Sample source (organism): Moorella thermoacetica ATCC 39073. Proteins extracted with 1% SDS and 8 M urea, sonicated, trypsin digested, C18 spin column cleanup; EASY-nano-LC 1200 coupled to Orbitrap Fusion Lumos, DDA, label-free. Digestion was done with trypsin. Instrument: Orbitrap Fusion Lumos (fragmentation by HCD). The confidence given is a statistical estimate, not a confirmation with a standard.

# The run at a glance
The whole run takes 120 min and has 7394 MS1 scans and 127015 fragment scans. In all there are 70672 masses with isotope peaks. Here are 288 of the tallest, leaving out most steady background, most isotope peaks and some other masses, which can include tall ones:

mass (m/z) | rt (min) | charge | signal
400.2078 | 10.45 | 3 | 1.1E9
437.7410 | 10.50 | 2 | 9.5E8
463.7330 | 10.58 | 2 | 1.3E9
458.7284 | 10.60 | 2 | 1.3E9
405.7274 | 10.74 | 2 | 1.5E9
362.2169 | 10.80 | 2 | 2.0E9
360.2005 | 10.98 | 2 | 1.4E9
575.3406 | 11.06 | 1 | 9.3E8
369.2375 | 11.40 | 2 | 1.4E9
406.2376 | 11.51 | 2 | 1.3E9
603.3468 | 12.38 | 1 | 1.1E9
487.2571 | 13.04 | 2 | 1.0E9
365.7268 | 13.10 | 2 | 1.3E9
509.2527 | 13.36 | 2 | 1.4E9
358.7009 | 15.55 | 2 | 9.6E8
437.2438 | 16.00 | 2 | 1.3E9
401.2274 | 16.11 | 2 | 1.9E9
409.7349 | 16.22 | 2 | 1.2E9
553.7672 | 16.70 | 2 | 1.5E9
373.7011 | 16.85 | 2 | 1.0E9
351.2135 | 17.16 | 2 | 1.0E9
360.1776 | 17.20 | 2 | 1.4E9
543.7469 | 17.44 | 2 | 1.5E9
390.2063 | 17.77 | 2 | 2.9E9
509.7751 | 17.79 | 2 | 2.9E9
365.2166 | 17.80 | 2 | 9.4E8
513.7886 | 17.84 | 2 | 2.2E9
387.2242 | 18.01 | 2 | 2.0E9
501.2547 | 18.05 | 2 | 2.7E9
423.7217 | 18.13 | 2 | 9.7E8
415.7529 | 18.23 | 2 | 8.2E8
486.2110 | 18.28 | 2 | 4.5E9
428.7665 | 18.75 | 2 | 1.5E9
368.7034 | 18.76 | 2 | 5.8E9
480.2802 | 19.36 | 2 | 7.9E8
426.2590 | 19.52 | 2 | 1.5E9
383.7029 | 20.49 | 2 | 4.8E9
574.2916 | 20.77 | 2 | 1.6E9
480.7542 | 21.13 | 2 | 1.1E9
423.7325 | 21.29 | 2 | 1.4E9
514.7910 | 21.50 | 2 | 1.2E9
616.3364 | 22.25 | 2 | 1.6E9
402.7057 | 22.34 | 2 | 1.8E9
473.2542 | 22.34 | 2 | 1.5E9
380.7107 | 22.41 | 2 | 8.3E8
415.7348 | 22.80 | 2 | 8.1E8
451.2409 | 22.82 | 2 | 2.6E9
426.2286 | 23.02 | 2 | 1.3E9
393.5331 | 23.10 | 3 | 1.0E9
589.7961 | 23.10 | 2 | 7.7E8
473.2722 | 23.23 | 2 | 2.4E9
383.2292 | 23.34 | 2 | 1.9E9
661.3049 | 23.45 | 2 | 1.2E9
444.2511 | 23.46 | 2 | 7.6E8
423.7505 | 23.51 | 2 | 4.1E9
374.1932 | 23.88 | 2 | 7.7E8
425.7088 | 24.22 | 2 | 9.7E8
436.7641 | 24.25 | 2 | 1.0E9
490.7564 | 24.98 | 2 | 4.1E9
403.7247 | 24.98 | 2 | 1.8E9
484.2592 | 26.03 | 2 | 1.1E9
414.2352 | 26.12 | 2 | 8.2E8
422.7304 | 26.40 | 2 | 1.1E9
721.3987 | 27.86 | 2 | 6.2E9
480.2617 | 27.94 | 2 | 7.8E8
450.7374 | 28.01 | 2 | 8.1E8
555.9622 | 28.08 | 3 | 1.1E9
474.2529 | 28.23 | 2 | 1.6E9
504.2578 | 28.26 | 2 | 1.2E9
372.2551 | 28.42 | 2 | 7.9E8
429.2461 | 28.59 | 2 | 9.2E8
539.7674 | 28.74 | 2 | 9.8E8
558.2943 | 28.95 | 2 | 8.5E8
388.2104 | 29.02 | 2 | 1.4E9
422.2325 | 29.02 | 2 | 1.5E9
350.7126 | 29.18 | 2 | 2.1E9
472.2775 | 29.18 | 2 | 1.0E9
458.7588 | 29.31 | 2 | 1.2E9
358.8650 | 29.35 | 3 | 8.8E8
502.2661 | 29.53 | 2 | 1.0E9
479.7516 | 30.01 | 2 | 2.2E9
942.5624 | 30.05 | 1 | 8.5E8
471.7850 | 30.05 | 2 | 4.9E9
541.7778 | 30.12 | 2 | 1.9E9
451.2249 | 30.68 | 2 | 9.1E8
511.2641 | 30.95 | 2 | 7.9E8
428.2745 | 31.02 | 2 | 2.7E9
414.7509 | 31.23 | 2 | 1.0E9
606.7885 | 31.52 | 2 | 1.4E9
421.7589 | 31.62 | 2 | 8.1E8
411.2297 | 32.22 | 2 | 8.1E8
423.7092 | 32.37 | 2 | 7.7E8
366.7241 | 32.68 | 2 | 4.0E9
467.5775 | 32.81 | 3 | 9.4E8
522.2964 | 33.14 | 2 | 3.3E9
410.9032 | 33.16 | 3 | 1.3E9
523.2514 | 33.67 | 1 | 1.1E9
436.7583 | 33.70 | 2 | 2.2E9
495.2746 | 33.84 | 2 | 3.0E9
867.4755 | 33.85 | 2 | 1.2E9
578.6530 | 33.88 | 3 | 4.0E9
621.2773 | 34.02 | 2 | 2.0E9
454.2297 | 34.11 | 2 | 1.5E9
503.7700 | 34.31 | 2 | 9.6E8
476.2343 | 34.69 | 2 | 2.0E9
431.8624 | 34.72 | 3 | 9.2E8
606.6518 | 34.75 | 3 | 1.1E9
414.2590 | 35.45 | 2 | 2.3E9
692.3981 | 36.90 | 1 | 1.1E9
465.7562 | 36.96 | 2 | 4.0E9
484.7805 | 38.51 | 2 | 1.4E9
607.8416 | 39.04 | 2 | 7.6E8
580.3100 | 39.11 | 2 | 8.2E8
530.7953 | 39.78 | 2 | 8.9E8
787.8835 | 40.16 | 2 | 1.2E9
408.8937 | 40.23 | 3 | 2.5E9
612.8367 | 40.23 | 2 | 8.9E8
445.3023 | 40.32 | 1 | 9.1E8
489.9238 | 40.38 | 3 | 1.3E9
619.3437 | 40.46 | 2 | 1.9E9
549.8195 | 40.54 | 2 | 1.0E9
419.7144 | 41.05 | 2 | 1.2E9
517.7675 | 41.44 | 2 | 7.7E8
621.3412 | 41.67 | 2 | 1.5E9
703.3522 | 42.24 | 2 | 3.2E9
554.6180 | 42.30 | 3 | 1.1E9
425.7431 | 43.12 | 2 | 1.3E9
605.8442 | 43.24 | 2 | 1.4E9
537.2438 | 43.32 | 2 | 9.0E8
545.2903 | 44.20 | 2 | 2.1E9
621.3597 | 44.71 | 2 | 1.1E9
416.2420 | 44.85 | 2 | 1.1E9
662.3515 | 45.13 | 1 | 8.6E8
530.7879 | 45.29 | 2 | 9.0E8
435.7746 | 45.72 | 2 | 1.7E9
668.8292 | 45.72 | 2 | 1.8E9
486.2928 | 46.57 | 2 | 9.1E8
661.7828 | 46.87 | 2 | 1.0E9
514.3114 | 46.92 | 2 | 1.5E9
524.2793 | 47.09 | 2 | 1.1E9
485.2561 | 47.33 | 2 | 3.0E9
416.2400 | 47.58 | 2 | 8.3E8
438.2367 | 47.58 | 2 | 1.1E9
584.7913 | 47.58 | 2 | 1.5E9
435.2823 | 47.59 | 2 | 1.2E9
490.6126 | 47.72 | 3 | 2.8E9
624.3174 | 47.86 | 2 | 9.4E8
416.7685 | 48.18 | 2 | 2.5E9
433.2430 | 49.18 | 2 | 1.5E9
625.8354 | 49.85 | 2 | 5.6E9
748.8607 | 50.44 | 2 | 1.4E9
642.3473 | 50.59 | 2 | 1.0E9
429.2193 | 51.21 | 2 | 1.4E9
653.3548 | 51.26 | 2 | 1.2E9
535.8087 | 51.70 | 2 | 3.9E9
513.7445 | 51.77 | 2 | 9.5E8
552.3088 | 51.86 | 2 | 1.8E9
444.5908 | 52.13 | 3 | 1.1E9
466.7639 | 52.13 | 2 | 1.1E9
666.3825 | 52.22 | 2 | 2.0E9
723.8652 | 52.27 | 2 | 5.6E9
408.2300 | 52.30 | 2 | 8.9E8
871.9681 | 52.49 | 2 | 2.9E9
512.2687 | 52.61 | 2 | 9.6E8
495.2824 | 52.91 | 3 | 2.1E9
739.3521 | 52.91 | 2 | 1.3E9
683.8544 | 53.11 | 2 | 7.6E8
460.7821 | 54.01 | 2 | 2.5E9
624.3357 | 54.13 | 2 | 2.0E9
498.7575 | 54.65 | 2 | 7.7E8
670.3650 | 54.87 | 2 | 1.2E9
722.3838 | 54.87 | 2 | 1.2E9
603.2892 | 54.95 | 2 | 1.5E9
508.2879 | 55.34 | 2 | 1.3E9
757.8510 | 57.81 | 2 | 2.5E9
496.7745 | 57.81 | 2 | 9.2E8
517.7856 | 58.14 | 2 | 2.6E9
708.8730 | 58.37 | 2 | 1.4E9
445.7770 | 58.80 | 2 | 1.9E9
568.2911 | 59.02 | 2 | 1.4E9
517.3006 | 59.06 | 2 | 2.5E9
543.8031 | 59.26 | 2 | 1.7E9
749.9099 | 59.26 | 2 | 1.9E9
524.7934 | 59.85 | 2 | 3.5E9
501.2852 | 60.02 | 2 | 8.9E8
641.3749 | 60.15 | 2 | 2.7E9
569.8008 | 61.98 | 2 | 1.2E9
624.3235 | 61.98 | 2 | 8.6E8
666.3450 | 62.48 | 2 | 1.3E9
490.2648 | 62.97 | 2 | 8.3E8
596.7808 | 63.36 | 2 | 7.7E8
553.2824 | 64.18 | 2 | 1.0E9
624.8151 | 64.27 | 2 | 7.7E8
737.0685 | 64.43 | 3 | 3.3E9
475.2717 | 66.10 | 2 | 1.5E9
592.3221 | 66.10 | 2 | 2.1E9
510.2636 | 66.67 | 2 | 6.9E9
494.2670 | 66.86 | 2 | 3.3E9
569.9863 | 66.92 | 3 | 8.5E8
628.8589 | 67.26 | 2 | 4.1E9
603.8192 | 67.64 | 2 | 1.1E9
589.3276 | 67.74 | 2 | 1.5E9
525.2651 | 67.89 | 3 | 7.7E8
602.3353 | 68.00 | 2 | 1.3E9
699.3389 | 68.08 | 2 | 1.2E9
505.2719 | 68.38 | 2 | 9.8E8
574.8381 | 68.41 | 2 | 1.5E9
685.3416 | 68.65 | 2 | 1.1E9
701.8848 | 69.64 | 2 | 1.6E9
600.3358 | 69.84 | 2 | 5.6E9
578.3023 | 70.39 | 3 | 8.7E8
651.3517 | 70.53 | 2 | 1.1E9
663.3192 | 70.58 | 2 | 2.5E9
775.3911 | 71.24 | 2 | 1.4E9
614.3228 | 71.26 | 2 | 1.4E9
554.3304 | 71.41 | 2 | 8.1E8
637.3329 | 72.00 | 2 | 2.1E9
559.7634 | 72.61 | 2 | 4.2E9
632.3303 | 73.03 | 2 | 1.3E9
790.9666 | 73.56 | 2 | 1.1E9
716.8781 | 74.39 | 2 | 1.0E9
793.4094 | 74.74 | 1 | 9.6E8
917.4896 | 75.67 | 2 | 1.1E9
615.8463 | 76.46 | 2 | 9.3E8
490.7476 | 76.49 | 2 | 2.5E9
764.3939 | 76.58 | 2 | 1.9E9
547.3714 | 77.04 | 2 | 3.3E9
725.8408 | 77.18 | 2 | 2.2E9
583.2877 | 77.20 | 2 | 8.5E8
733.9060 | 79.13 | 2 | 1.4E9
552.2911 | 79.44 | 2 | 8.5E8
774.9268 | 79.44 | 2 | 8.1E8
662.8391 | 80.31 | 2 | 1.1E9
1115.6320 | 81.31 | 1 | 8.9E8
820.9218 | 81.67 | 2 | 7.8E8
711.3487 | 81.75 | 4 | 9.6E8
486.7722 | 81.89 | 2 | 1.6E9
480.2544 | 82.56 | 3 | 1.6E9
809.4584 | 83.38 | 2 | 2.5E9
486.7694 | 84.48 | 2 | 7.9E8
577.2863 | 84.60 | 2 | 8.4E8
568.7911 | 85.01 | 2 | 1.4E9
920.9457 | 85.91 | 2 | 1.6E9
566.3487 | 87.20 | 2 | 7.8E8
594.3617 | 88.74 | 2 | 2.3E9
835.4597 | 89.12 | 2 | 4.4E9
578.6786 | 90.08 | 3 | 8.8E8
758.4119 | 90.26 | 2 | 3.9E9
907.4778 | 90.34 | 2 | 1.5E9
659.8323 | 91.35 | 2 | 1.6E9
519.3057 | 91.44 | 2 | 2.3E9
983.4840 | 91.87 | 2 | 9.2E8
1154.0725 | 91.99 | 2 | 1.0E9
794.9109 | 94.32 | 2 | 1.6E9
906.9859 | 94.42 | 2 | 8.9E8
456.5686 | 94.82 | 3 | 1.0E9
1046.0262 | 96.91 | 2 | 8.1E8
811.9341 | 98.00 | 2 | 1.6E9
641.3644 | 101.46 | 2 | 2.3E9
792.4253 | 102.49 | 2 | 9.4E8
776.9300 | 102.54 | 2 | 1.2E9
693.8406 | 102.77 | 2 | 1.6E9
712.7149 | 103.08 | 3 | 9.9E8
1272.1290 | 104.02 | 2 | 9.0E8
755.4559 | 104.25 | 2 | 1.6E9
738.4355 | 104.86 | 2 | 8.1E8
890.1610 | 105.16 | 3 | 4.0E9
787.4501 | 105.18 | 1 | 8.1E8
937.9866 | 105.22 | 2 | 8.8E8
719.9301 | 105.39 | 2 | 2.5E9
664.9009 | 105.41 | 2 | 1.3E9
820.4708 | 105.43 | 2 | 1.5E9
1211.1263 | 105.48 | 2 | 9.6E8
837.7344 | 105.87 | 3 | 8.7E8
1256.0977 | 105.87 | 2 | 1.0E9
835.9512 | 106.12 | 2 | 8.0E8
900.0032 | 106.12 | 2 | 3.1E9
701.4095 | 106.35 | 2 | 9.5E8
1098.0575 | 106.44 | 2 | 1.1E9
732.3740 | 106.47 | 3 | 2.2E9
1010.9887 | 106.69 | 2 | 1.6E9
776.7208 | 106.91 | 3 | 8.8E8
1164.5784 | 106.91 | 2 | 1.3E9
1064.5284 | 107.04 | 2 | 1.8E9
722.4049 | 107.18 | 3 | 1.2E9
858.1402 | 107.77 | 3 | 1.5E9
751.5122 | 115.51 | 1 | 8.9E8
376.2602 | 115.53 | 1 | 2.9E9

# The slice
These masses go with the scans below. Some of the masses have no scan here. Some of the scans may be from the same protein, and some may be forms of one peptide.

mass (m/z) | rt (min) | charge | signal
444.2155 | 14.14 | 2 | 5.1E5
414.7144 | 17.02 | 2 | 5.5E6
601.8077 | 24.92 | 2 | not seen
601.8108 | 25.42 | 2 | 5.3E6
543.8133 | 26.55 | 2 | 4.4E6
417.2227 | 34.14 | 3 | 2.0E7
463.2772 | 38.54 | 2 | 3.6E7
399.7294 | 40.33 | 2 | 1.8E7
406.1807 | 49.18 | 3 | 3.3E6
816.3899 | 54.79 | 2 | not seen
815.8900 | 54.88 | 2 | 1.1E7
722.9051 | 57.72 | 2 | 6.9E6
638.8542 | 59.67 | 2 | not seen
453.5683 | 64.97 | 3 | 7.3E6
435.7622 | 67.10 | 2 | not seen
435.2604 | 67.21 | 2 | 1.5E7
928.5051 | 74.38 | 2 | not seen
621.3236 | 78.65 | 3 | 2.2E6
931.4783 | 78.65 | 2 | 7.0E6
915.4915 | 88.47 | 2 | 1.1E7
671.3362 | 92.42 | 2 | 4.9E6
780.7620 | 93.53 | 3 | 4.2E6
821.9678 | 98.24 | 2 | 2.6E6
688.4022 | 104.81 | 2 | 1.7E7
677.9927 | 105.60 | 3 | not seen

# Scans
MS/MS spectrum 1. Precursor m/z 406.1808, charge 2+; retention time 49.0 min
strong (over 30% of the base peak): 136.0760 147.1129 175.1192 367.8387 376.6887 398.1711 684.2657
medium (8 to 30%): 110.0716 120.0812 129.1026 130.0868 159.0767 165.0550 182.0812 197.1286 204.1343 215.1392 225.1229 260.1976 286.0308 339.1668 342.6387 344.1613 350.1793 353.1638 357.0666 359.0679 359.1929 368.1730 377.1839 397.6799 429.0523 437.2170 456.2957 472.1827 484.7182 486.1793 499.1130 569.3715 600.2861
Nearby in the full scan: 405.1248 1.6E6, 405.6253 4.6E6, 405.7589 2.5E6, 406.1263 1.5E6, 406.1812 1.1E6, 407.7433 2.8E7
Sequence: unknown

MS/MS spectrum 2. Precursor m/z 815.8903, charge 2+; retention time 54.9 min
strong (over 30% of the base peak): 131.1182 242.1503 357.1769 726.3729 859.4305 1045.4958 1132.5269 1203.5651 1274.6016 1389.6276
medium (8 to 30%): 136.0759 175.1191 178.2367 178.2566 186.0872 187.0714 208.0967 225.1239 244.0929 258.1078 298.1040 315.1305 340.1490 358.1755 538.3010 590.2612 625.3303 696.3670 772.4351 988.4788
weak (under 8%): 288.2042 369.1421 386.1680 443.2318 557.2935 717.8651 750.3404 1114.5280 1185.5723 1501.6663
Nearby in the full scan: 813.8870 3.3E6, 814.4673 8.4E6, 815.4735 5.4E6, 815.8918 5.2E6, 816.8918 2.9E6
Sequence: LQDAASGEYASSYLR
Match probability: 99%
Source protein: Bacterial regulatory proteins, luxR family (Maut_01690, A0AAC9HHS0, Neomoorella thermoacetica)
Peak annotations: Y immonium (136.08); y1 (175.12); internal DA (187.07); b2-NH3 (225.12); b2 (242.15); internal QD (244.09); internal DAA (258.11); y2 (288.20); internal QDA (315.13); b3-NH3 (340.15); b3 (357.18); internal QDAA (386.17); y4 (538.30); y5 (625.33); y6 (696.37); y14-H2O++ (750.34); y7 (859.43); y8 (988.48); y9 (1045.50); y10 (1132.53); y11 (1203.57); y12 (1274.60); y13 (1389.63)

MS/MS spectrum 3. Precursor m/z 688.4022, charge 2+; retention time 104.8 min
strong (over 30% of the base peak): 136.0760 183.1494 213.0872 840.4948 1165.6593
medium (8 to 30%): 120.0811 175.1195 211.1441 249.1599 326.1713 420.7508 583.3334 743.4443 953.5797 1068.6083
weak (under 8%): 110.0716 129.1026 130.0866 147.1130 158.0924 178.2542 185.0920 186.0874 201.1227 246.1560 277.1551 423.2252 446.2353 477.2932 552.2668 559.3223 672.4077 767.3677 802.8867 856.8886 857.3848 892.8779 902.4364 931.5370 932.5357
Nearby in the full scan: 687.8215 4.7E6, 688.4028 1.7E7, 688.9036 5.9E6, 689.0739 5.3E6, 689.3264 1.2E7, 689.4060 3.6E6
Sequence: PLPDLPALLAEAR
Match probability: 99%
Source protein: Bacterial regulatory proteins, luxR family (Maut_01690, A0AAC9HHS0, Neomoorella thermoacetica)
Peak annotations: y1-NH3 (158.09); y1 (175.12); a2 (183.15); internal PD-CO (185.09); b2 (211.14); internal PD (213.09); y2 (246.16); internal LPD (326.17); y8++ (420.75); b4 (423.23); y4 (446.24); y9++ (477.29); y5 (559.32); y11++ (583.33); y6 (672.41); y7 (743.44); y8 (840.49); y9 (953.58); y10 (1068.61); y11 (1165.66)

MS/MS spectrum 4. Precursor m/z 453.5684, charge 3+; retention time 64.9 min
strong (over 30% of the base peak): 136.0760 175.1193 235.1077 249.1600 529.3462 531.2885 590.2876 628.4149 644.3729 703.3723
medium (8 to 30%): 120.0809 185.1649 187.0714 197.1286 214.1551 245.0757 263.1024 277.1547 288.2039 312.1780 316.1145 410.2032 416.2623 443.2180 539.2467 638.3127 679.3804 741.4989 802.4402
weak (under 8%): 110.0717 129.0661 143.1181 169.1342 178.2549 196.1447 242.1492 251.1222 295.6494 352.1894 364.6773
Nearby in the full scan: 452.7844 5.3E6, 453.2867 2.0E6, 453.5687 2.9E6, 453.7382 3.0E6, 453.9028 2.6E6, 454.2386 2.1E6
Sequence: QIADEVLFMHR
Match probability: 99%
Source protein: Phosphate ABC transporter ATP-binding protein, PhoT family (Moth_1172, Q2RJA3)
Peak annotations: H immonium (110.07); F immonium (120.08); y1 (175.12); a2 (214.16); b2 (242.15); y4++ (295.65); y2 (312.18); internal ADE (316.11); y5++ (352.19); b4-H2O (410.20); y3 (443.22); b5-H2O (539.25); y4 (590.29); b6-H2O (638.31); y5 (703.37); y6 (802.44)
Probable second peptide in the scan: YLVLQLR (2+), giving b2 (277.15); y2 (288.20); y3 (416.26); y4 (529.35); y5 (628.41); y6 (741.50)

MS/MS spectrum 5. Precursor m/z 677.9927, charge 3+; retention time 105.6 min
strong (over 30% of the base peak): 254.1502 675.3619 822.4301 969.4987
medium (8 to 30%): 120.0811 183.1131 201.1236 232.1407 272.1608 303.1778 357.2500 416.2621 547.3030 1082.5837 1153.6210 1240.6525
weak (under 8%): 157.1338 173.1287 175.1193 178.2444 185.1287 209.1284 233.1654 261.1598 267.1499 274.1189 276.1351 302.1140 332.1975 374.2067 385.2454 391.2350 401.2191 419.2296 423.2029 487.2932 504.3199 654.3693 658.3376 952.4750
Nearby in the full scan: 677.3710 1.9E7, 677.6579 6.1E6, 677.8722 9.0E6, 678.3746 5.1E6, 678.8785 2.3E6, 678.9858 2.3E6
Sequence: DWIDNDLENYVASLHAR at M+1
Match probability: 30%
Other candidates: AGMGYC[+57.0215]GAHNIAELQARGR, 5%
Source protein: Bacterial regulatory proteins, luxR family (Maut_01690, A0AAC9HHS0, Neomoorella thermoacetica), if the peptide is right
Peak annotations (top candidate): y1 (175.12); a2 (274.12); b2 (302.11); y6 (654.37)

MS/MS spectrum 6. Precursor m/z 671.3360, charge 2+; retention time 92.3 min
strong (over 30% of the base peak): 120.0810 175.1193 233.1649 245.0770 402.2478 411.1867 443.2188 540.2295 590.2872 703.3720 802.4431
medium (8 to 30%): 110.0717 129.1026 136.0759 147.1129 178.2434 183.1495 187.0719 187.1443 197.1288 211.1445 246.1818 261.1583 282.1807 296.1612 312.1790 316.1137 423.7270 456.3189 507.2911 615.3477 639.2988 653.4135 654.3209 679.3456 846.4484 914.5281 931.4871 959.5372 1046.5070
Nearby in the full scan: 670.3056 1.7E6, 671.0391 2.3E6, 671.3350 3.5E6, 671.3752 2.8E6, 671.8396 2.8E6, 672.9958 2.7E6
Compared with scan 4, this peptide measures about 17.03 Da lighter. The peaks in common include that scan's y1, y2, y3, y4, y5 and y6.
Sequence: [-17.0265]-QIADEVLFMHR
Match probability: 99%
Source protein: Phosphate ABC transporter ATP-binding protein, PhoT family (Moth_1172, Q2RJA3)
Peak annotations: H immonium (110.07); F immonium (120.08); y1 (175.12); internal AD (187.07); a2 (197.13); internal LF-CO (233.16); internal DE (245.08); internal LF (261.16); b3 (296.16); y2 (312.18); internal ADE (316.11); b4 (411.19); y3 (443.22); b5 (540.23); y4 (590.29); b6 (639.30); y5 (703.37); y6 (802.44); y7 (931.49); y8 (1046.51)

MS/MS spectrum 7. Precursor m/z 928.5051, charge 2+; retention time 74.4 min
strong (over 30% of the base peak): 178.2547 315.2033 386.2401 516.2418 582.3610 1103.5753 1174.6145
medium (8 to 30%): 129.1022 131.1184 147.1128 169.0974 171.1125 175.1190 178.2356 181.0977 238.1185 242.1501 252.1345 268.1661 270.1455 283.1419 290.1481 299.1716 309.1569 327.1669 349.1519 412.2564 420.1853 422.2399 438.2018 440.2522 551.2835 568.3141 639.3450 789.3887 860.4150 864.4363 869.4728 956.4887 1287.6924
Sequence: no peptide assigned

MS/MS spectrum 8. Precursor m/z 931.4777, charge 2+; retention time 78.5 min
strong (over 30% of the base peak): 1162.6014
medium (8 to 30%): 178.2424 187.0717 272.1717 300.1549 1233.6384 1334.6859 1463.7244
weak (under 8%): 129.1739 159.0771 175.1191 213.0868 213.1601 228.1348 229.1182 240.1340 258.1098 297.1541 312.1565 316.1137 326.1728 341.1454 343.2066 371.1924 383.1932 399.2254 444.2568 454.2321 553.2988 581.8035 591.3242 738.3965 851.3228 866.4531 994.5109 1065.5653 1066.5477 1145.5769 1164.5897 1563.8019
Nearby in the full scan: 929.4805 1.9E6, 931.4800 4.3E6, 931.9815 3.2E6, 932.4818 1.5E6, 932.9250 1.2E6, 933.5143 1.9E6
Sequence: GEIVETAPAQQFFTAPR
Match probability: 99%
Source protein: Phosphate ABC transporter ATP-binding protein, PhoT family (Moth_1172, Q2RJA3)
Peak annotations: a2 (159.08); y1 (175.12); b2 (187.07); internal IV (213.16); internal VE (229.12); internal APA (240.13); y2 (272.17); internal PAQ (297.15); b3 (300.15); y3 (343.21); b4 (399.23); y4 (444.26); y10++ (581.80); y5 (591.32); y6 (738.40); y7 (866.45); y8 (994.51); y10-NH3 (1145.58); y10 (1162.60); y11 (1233.64); y12 (1334.69); y13 (1463.72)

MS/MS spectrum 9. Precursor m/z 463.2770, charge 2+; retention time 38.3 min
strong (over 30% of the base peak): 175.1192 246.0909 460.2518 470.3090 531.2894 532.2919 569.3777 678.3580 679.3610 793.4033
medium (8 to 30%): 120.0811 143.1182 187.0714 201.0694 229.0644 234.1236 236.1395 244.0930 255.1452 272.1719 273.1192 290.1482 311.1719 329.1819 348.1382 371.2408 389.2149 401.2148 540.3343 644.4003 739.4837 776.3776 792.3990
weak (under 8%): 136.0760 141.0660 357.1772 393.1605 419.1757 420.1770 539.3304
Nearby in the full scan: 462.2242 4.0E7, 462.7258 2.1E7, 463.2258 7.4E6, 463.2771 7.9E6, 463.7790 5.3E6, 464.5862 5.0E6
Sequence: ADGIVVVPR
Match probability: 99%
Source protein: Molybdopterin molybdenumtransferase (Moth_2136, Q2RGL1)
Peak annotations: y1 (175.12); b2 (187.07); b3 (244.09); y2-NH3 (255.15); y2 (272.17); a4 (329.18); b4 (357.18); y3 (371.24); y4 (470.31); y5 (569.38); y7 (739.48)

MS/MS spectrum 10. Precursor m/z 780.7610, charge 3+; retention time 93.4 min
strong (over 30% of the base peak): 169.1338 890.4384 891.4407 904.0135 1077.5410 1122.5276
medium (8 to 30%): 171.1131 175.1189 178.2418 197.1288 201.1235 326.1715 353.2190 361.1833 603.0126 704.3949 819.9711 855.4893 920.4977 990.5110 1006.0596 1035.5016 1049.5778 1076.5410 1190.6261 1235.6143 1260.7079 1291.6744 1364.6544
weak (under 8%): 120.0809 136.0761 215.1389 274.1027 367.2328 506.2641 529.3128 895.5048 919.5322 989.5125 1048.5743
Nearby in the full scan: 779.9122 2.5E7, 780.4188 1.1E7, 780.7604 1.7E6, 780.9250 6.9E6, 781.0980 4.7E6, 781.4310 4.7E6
Sequence: LSEGFPAGQEVTVNLLRPLSGR
Match probability: 90%
Source protein: Molybdopterin molybdenumtransferase (Moth_2136, Q2RGL1)
Peak annotations: F immonium (120.08); y1 (175.12); b2 (201.12); internal SEG (274.10); y5 (529.31); y15++ (819.97); y16++ (855.49); y17-NH3++ (895.50); y17++ (904.01); y19++ (1006.06)

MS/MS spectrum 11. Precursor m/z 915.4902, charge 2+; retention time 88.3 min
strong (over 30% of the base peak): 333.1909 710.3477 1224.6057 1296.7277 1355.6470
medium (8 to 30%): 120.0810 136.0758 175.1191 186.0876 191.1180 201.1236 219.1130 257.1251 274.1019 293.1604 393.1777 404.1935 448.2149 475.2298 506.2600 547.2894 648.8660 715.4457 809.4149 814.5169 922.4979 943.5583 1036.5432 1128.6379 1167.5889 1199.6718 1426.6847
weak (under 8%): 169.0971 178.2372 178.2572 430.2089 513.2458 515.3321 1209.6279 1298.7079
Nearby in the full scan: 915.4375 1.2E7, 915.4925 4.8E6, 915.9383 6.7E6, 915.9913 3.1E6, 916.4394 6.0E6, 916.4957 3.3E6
Relative to scan 10, this peptide measures about 510.30 Da lighter. The peaks in common include scan 10's b2 and y1. Moved by the same mass, divided by the ion's charge: scan 10's y17++ to 648.87 (y12++ here).
Sequence: LSEGFPAGQEVTVNLLR
Match probability: 99%
Source protein: Molybdopterin molybdenumtransferase (Moth_2136, Q2RGL1)
Peak annotations: F immonium (120.08); y1 (175.12); b2 (201.12); internal AGQ (257.13); internal SEG (274.10); y4 (515.33); y12++ (648.87); y6 (715.45); y7 (814.52); y8 (943.56); y10 (1128.64); y11 (1199.67); y12 (1296.73)

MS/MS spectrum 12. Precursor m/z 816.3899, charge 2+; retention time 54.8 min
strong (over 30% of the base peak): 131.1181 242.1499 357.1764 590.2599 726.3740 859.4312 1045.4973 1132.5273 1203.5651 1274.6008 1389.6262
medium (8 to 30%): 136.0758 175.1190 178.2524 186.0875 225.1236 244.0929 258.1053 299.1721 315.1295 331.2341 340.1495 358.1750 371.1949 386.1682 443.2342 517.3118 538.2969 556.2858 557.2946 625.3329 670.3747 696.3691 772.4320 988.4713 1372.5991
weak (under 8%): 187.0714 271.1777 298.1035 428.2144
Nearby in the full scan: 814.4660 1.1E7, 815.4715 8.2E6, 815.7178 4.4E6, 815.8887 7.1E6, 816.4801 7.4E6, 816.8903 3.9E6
Sequence: LQDAASGEYASSYLR at M+1
Match probability: 99%
Source protein: Bacterial regulatory proteins, luxR family (Maut_01690, A0AAC9HHS0, Neomoorella thermoacetica)
Peak annotations: Y immonium (136.08); y1 (175.12); internal DA (187.07); b2-NH3 (225.12); b2 (242.15); internal QD (244.09); y2-NH3 (271.18); internal QDA (315.13); b3-NH3 (340.15); b3 (357.18); internal QDAA (386.17); b4 (428.21); y4 (538.30); y5 (625.33); y6 (696.37); y7 (859.43); y8 (988.47); y9 (1045.50); y10 (1132.53); y11 (1203.57); y12 (1274.60); y13-NH3 (1372.60); y13 (1389.63)

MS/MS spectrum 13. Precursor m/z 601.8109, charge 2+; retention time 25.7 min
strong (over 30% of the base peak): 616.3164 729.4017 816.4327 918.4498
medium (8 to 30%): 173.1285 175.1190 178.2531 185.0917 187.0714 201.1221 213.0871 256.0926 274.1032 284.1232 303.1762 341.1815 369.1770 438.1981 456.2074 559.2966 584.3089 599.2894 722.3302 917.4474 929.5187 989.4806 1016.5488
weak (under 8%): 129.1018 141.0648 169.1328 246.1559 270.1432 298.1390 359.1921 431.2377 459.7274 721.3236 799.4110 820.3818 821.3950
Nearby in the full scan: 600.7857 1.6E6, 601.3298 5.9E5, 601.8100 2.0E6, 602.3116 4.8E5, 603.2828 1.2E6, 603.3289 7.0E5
Sequence: ADSLSIGQQQR
Match probability: 99%
Source protein: Phosphate ABC transporter ATP-binding protein, PhoT family (Moth_1172, Q2RJA3)
Peak annotations: internal SL-CO (173.13); y1 (175.12); b2 (187.07); internal SL (201.12); b3-H2O (256.09); b3 (274.10); y2 (303.18); b4-H2O (369.18); y3 (431.24); b5-H2O (456.21); y4 (559.30); y5-NH3 (599.29); y5 (616.32); y6 (729.40); y7-NH3 (799.41); y7 (816.43); y8 (929.52); y9 (1016.55)

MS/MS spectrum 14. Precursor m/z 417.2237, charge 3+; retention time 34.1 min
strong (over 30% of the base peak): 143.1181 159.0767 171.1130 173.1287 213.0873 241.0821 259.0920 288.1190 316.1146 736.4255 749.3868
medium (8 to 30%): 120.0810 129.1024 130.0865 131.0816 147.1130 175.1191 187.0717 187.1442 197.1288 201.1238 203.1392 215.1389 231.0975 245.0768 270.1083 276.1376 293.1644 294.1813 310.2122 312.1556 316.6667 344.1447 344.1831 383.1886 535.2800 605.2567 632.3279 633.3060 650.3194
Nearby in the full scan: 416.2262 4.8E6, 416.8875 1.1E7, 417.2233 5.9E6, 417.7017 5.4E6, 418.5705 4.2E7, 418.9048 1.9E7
Sequence: no confident match

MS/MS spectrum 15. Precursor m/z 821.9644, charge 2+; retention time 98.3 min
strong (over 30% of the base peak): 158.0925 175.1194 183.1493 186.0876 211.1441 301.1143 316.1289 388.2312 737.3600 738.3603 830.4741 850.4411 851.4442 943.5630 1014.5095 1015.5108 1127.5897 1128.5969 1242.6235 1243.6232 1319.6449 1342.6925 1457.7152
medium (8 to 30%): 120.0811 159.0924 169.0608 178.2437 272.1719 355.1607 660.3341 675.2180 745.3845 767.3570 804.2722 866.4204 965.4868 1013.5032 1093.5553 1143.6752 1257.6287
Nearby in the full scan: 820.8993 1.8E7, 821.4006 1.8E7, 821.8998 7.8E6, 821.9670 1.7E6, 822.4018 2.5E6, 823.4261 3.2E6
Sequence: WEIATVLGIQQGTVK
Match probability: 90%
Source protein: Bacterial regulatory proteins, luxR family (Maut_01690, A0AAC9HHS0, Neomoorella thermoacetica)
Peak annotations: W immonium (159.09); b2 (316.13); y8 (830.47); y9 (943.56); y11 (1143.68)
Probable second peptide in the scan: NADVDLYISFDNVR (2+), giving y1 (175.12); b2 (186.09); b3 (301.11); y3 (388.23); y6 (737.36); y7 (850.44); y8 (1013.50)

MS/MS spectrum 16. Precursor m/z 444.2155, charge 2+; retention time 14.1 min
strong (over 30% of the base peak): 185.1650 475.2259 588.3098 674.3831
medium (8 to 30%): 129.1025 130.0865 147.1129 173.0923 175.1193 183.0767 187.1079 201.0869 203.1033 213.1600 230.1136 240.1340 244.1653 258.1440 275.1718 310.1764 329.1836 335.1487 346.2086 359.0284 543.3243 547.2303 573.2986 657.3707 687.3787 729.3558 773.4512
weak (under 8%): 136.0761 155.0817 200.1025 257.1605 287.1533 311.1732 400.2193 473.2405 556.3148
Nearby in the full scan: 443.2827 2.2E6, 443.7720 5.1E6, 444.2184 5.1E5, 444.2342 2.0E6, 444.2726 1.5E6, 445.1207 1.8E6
Sequence: GTNAAYYK
Match probability: 85%
Source protein: Bacterial regulatory proteins, luxR family (Maut_01690, A0AAC9HHS0, Neomoorella thermoacetica)
Peak annotations: y1-H2O (129.10); y1-NH3 (130.09); Y immonium (136.08); y1 (147.11); y2 (310.18); y3 (473.24); y6 (729.36)

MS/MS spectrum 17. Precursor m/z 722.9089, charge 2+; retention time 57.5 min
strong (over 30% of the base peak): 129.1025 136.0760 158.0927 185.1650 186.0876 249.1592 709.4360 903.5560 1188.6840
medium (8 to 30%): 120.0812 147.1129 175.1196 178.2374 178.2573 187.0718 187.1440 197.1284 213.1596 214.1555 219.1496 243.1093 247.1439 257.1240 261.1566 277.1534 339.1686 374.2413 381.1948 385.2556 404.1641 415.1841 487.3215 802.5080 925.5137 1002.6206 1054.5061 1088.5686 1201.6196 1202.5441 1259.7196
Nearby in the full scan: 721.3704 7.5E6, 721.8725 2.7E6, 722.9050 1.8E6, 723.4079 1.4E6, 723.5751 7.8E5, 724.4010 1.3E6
Sequence: NAAGEVTTTIILNK
Match probability: 90%
Source protein: Phosphate ABC transporter ATP-binding protein, PhoT family (Moth_1172, Q2RJA3)
Peak annotations: y1-H2O (129.10); y1 (147.11); a2 (158.09); b2 (186.09); b3 (257.12); y2 (261.16); y3 (374.24); y4 (487.32); y7 (802.51); y8 (903.56); y9 (1002.62); y11 (1188.68); y12 (1259.72)
Probable second peptide in the scan: QNLYTDPQVPIR (2+), giving y1 (175.12); b2 (243.11); y3 (385.26); y6 (709.44); y8 (925.51); y9 (1088.57)

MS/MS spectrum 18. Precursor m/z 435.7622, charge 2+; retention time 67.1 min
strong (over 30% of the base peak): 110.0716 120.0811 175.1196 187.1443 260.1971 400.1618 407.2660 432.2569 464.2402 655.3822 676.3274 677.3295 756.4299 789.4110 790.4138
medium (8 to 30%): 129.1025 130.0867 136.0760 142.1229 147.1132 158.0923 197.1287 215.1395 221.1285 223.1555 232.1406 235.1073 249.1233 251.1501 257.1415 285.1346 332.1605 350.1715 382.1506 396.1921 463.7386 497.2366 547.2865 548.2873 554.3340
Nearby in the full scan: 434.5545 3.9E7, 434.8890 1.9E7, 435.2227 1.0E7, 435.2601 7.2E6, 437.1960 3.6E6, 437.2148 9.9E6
Sequence: ITTFFLK at M+1
Match probability: 99%
Source protein: Phosphate ABC transporter ATP-binding protein, PhoT family (Moth_1172, Q2RJA3)
Peak annotations: F immonium (120.08); y1-H2O (129.10); y1-NH3 (130.09); y1 (147.11); a2 (187.14); b2-H2O (197.13); b2 (215.14); y2 (260.20); internal TTF-H2O (332.16); internal TTF (350.17); internal TFF (396.19); y3 (407.27); internal TTFF (497.24); y4 (554.33); y5 (655.38); y6 (756.43)

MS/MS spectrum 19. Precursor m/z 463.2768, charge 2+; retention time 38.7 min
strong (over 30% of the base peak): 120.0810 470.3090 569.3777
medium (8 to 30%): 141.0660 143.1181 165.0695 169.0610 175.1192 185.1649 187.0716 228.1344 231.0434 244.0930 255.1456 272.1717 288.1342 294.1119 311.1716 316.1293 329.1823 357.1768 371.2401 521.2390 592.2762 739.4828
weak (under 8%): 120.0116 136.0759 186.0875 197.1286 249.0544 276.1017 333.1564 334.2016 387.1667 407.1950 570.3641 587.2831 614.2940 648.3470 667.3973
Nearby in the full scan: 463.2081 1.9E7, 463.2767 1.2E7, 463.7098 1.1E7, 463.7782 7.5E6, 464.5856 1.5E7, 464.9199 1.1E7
Same precursor as scan 9 and at about the same time. The peaks in common include that scan's b3, b4, y1, y2, y3, y4, y5 and y7.
Sequence: ADGIVVVPR
Match probability: 99%
Source protein: Molybdopterin molybdenumtransferase (Moth_2136, Q2RGL1)
Peak annotations: b2-H2O (169.06); y1 (175.12); b2 (187.07); internal VP (197.13); b3 (244.09); y2-NH3 (255.15); y2 (272.17); a4 (329.18); b4 (357.18); y3 (371.24); y4 (470.31); y5 (569.38); y7 (739.48)

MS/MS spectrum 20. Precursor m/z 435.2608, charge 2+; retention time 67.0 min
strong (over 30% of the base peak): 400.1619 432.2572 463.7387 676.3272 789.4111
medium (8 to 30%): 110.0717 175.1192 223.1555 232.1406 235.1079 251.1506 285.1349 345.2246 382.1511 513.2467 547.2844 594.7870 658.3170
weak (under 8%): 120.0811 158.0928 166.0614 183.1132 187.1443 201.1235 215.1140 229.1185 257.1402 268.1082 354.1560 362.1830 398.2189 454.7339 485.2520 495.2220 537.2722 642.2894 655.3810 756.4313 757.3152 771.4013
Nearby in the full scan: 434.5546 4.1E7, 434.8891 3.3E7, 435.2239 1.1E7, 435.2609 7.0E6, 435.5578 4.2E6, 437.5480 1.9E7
Sequence: ITTFFLK
Match probability: 70%
Other candidates: SIPNLIGR, 5%
Source protein: Phosphate ABC transporter ATP-binding protein, PhoT family (Moth_1172, Q2RJA3), if the peptide is right
Peak annotations (top candidate): F immonium (120.08); a2 (187.14); y5 (655.38); y6 (756.43)
Probable second peptide in the scan: IDFHLEDSLGR (3+), giving y1 (175.12); b2 (229.12); y2 (232.14); y3 (345.22); y4 (432.26); b4 (513.25); y5 (547.28); y6 (676.33); y7 (789.41)

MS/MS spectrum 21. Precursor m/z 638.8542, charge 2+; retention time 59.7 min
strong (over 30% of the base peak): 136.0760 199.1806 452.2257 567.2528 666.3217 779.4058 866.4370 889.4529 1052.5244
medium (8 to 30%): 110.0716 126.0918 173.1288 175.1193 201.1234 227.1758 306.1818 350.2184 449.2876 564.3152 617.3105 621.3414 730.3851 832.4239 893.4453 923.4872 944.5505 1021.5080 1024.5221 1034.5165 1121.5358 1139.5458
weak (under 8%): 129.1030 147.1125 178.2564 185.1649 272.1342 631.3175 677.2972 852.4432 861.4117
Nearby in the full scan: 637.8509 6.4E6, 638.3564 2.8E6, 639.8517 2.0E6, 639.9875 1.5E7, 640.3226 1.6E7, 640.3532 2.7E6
Sequence: not identified

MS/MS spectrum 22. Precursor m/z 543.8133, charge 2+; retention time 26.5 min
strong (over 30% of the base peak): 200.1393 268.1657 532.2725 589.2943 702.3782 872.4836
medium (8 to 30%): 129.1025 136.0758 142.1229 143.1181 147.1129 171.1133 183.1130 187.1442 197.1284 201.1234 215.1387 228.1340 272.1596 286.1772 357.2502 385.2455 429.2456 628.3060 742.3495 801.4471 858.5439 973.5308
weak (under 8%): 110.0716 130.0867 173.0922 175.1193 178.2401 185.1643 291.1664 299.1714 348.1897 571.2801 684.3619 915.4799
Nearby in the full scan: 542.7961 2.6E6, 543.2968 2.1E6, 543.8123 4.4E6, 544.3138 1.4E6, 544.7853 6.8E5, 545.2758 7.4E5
Sequence: ITAVLGPSGSGK
Match probability: 99%
Source protein: Phosphate ABC transporter ATP-binding protein, PhoT family (Moth_1172, Q2RJA3)
Peak annotations: y1-H2O (129.10); y1-NH3 (130.09); internal AV-CO (143.12); y1 (147.11); internal AV (171.11); internal TA (173.09); a2 (187.14); b2-H2O (197.13); b2 (215.14); b3-H2O (268.17); internal TAV (272.16); b3 (286.18); y3 (291.17); y4 (348.19); a4 (357.25); b4 (385.25); y6 (532.27); y7-H2O (571.28); y7 (589.29); y8-H2O (684.36); y8 (702.38); y9 (801.45); y10 (872.48); y11 (973.53)

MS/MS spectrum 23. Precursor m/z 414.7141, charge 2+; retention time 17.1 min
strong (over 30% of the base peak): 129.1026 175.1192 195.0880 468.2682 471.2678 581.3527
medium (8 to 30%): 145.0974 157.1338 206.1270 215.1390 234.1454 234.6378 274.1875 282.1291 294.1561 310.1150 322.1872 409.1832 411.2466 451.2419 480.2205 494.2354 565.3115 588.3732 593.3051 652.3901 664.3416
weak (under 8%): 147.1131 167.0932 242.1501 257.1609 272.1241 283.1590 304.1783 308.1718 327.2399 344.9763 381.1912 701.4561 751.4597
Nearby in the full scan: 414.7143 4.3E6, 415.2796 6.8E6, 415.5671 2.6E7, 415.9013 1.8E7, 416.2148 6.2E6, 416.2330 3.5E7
Sequence: LEDPAAGR
Match probability: 90%
Source protein: Phosphate ABC transporter ATP-binding protein, PhoT family (Moth_1172, Q2RJA3)
Peak annotations: y1 (175.12); a2 (215.14); y5 (471.27)
Probable second peptide in the scan: ALHGDVAIGHVR (3+), giving y2 (274.19); b3 (322.19); y3 (411.25); y4 (468.27); b5 (494.24); y5 (581.35); b6 (593.31); y6 (652.39); b7 (664.34); y7 (751.46)

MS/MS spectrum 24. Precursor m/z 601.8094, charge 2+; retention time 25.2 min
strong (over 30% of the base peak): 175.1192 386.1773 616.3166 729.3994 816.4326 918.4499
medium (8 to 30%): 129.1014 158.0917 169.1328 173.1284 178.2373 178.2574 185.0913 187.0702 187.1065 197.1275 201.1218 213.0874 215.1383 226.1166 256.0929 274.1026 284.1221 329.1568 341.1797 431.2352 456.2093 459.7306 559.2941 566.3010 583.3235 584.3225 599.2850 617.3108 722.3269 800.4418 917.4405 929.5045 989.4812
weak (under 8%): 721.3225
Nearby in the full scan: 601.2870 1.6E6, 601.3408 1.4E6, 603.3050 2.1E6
The same precursor as scan 13. Shared peaks include scan 13's b3, y1, y3, y4, y5, y6, y7 and y8.
Sequence: ADSLSIGQQQR
Match probability: 99%
Source protein: Phosphate ABC transporter ATP-binding protein, PhoT family (Moth_1172, Q2RJA3)
Peak annotations: y1-NH3 (158.09); internal SL-CO (173.13); y1 (175.12); b2 (187.07); internal SL (201.12); b3-H2O (256.09); b3 (274.10); y3 (431.24); b5-H2O (456.21); y4 (559.29); y5-NH3 (599.29); y5 (616.32); y6 (729.40); y7 (816.43); y8 (929.50)

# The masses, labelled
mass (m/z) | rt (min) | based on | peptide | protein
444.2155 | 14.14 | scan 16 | GTNAAYYK | Bacterial regulatory proteins, luxR family (A0AAC9HHS0)
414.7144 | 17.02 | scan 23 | LEDPAAGR | Phosphate ABC transporter ATP-binding protein, PhoT family (Q2RJA3)
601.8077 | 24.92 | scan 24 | ADSLSIGQQQR | Phosphate ABC transporter ATP-binding protein, PhoT family (Q2RJA3)
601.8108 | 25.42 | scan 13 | ADSLSIGQQQR | Phosphate ABC transporter ATP-binding protein, PhoT family (Q2RJA3)
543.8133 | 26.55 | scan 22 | ITAVLGPSGSGK | Phosphate ABC transporter ATP-binding protein, PhoT family (Q2RJA3)
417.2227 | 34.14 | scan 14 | unlabelled | -
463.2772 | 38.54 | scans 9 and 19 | ADGIVVVPR | Molybdopterin molybdenumtransferase (Q2RGL1)
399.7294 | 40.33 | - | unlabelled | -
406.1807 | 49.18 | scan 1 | unlabelled | -
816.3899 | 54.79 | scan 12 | LQDAASGEYASSYLR at M+1 | Bacterial regulatory proteins, luxR family (A0AAC9HHS0)
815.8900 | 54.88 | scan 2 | LQDAASGEYASSYLR | Bacterial regulatory proteins, luxR family (A0AAC9HHS0)
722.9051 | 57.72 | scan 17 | NAAGEVTTTIILNK | Phosphate ABC transporter ATP-binding protein, PhoT family (Q2RJA3)
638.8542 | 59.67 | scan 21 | unlabelled | -
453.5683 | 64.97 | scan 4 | QIADEVLFMHR | Phosphate ABC transporter ATP-binding protein, PhoT family (Q2RJA3)
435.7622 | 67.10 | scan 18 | ITTFFLK at M+1 | Phosphate ABC transporter ATP-binding protein, PhoT family (Q2RJA3)
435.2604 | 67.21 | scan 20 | ITTFFLK (uncertain) | Phosphate ABC transporter ATP-binding protein, PhoT family (Q2RJA3), if the peptide is right
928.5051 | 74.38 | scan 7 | unlabelled | -
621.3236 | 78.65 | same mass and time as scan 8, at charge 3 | GEIVETAPAQQFFTAPR | Phosphate ABC transporter ATP-binding protein, PhoT family (Q2RJA3)
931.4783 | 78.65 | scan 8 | GEIVETAPAQQFFTAPR | Phosphate ABC transporter ATP-binding protein, PhoT family (Q2RJA3)
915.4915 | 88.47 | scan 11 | LSEGFPAGQEVTVNLLR | Molybdopterin molybdenumtransferase (Q2RGL1)
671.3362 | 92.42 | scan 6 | [-17.0265]-QIADEVLFMHR | Phosphate ABC transporter ATP-binding protein, PhoT family (Q2RJA3)
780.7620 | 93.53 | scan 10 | LSEGFPAGQEVTVNLLRPLSGR | Molybdopterin molybdenumtransferase (Q2RGL1)
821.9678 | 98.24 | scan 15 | WEIATVLGIQQGTVK | Bacterial regulatory proteins, luxR family (A0AAC9HHS0)
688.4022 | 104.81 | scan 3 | PLPDLPALLAEAR | Bacterial regulatory proteins, luxR family (A0AAC9HHS0)
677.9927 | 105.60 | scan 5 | DWIDNDLENYVASLHAR at M+1 (only a guess) | Bacterial regulatory proteins, luxR family (A0AAC9HHS0), if the peptide is right

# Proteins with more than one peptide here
- Scans 2, 3, 12, 15 and 16: 4 peptides of Bacterial regulatory proteins, luxR family (Maut_01690, A0AAC9HHS0, Neomoorella thermoacetica). These scans cover residues 30-44, 242-264 and 303-315 of its 321 residues. Scan 5 may belong here too.
- Scans 4, 6, 8, 13, 17, 18, 22, 23 and 24: 7 peptides of Phosphate ABC transporter ATP-binding protein, PhoT family (Moth_1172, Q2RJA3). These scans cover residues 19-39, 42-53, 63-70, 142-152 and 210-237 of its 251 residues. Scan 20 may belong here too.
- Scans 9, 10, 11 and 19: 3 peptides of Molybdopterin molybdenumtransferase (Moth_2136, Q2RGL1). These scans cover residues 377-407 of its 407 residues.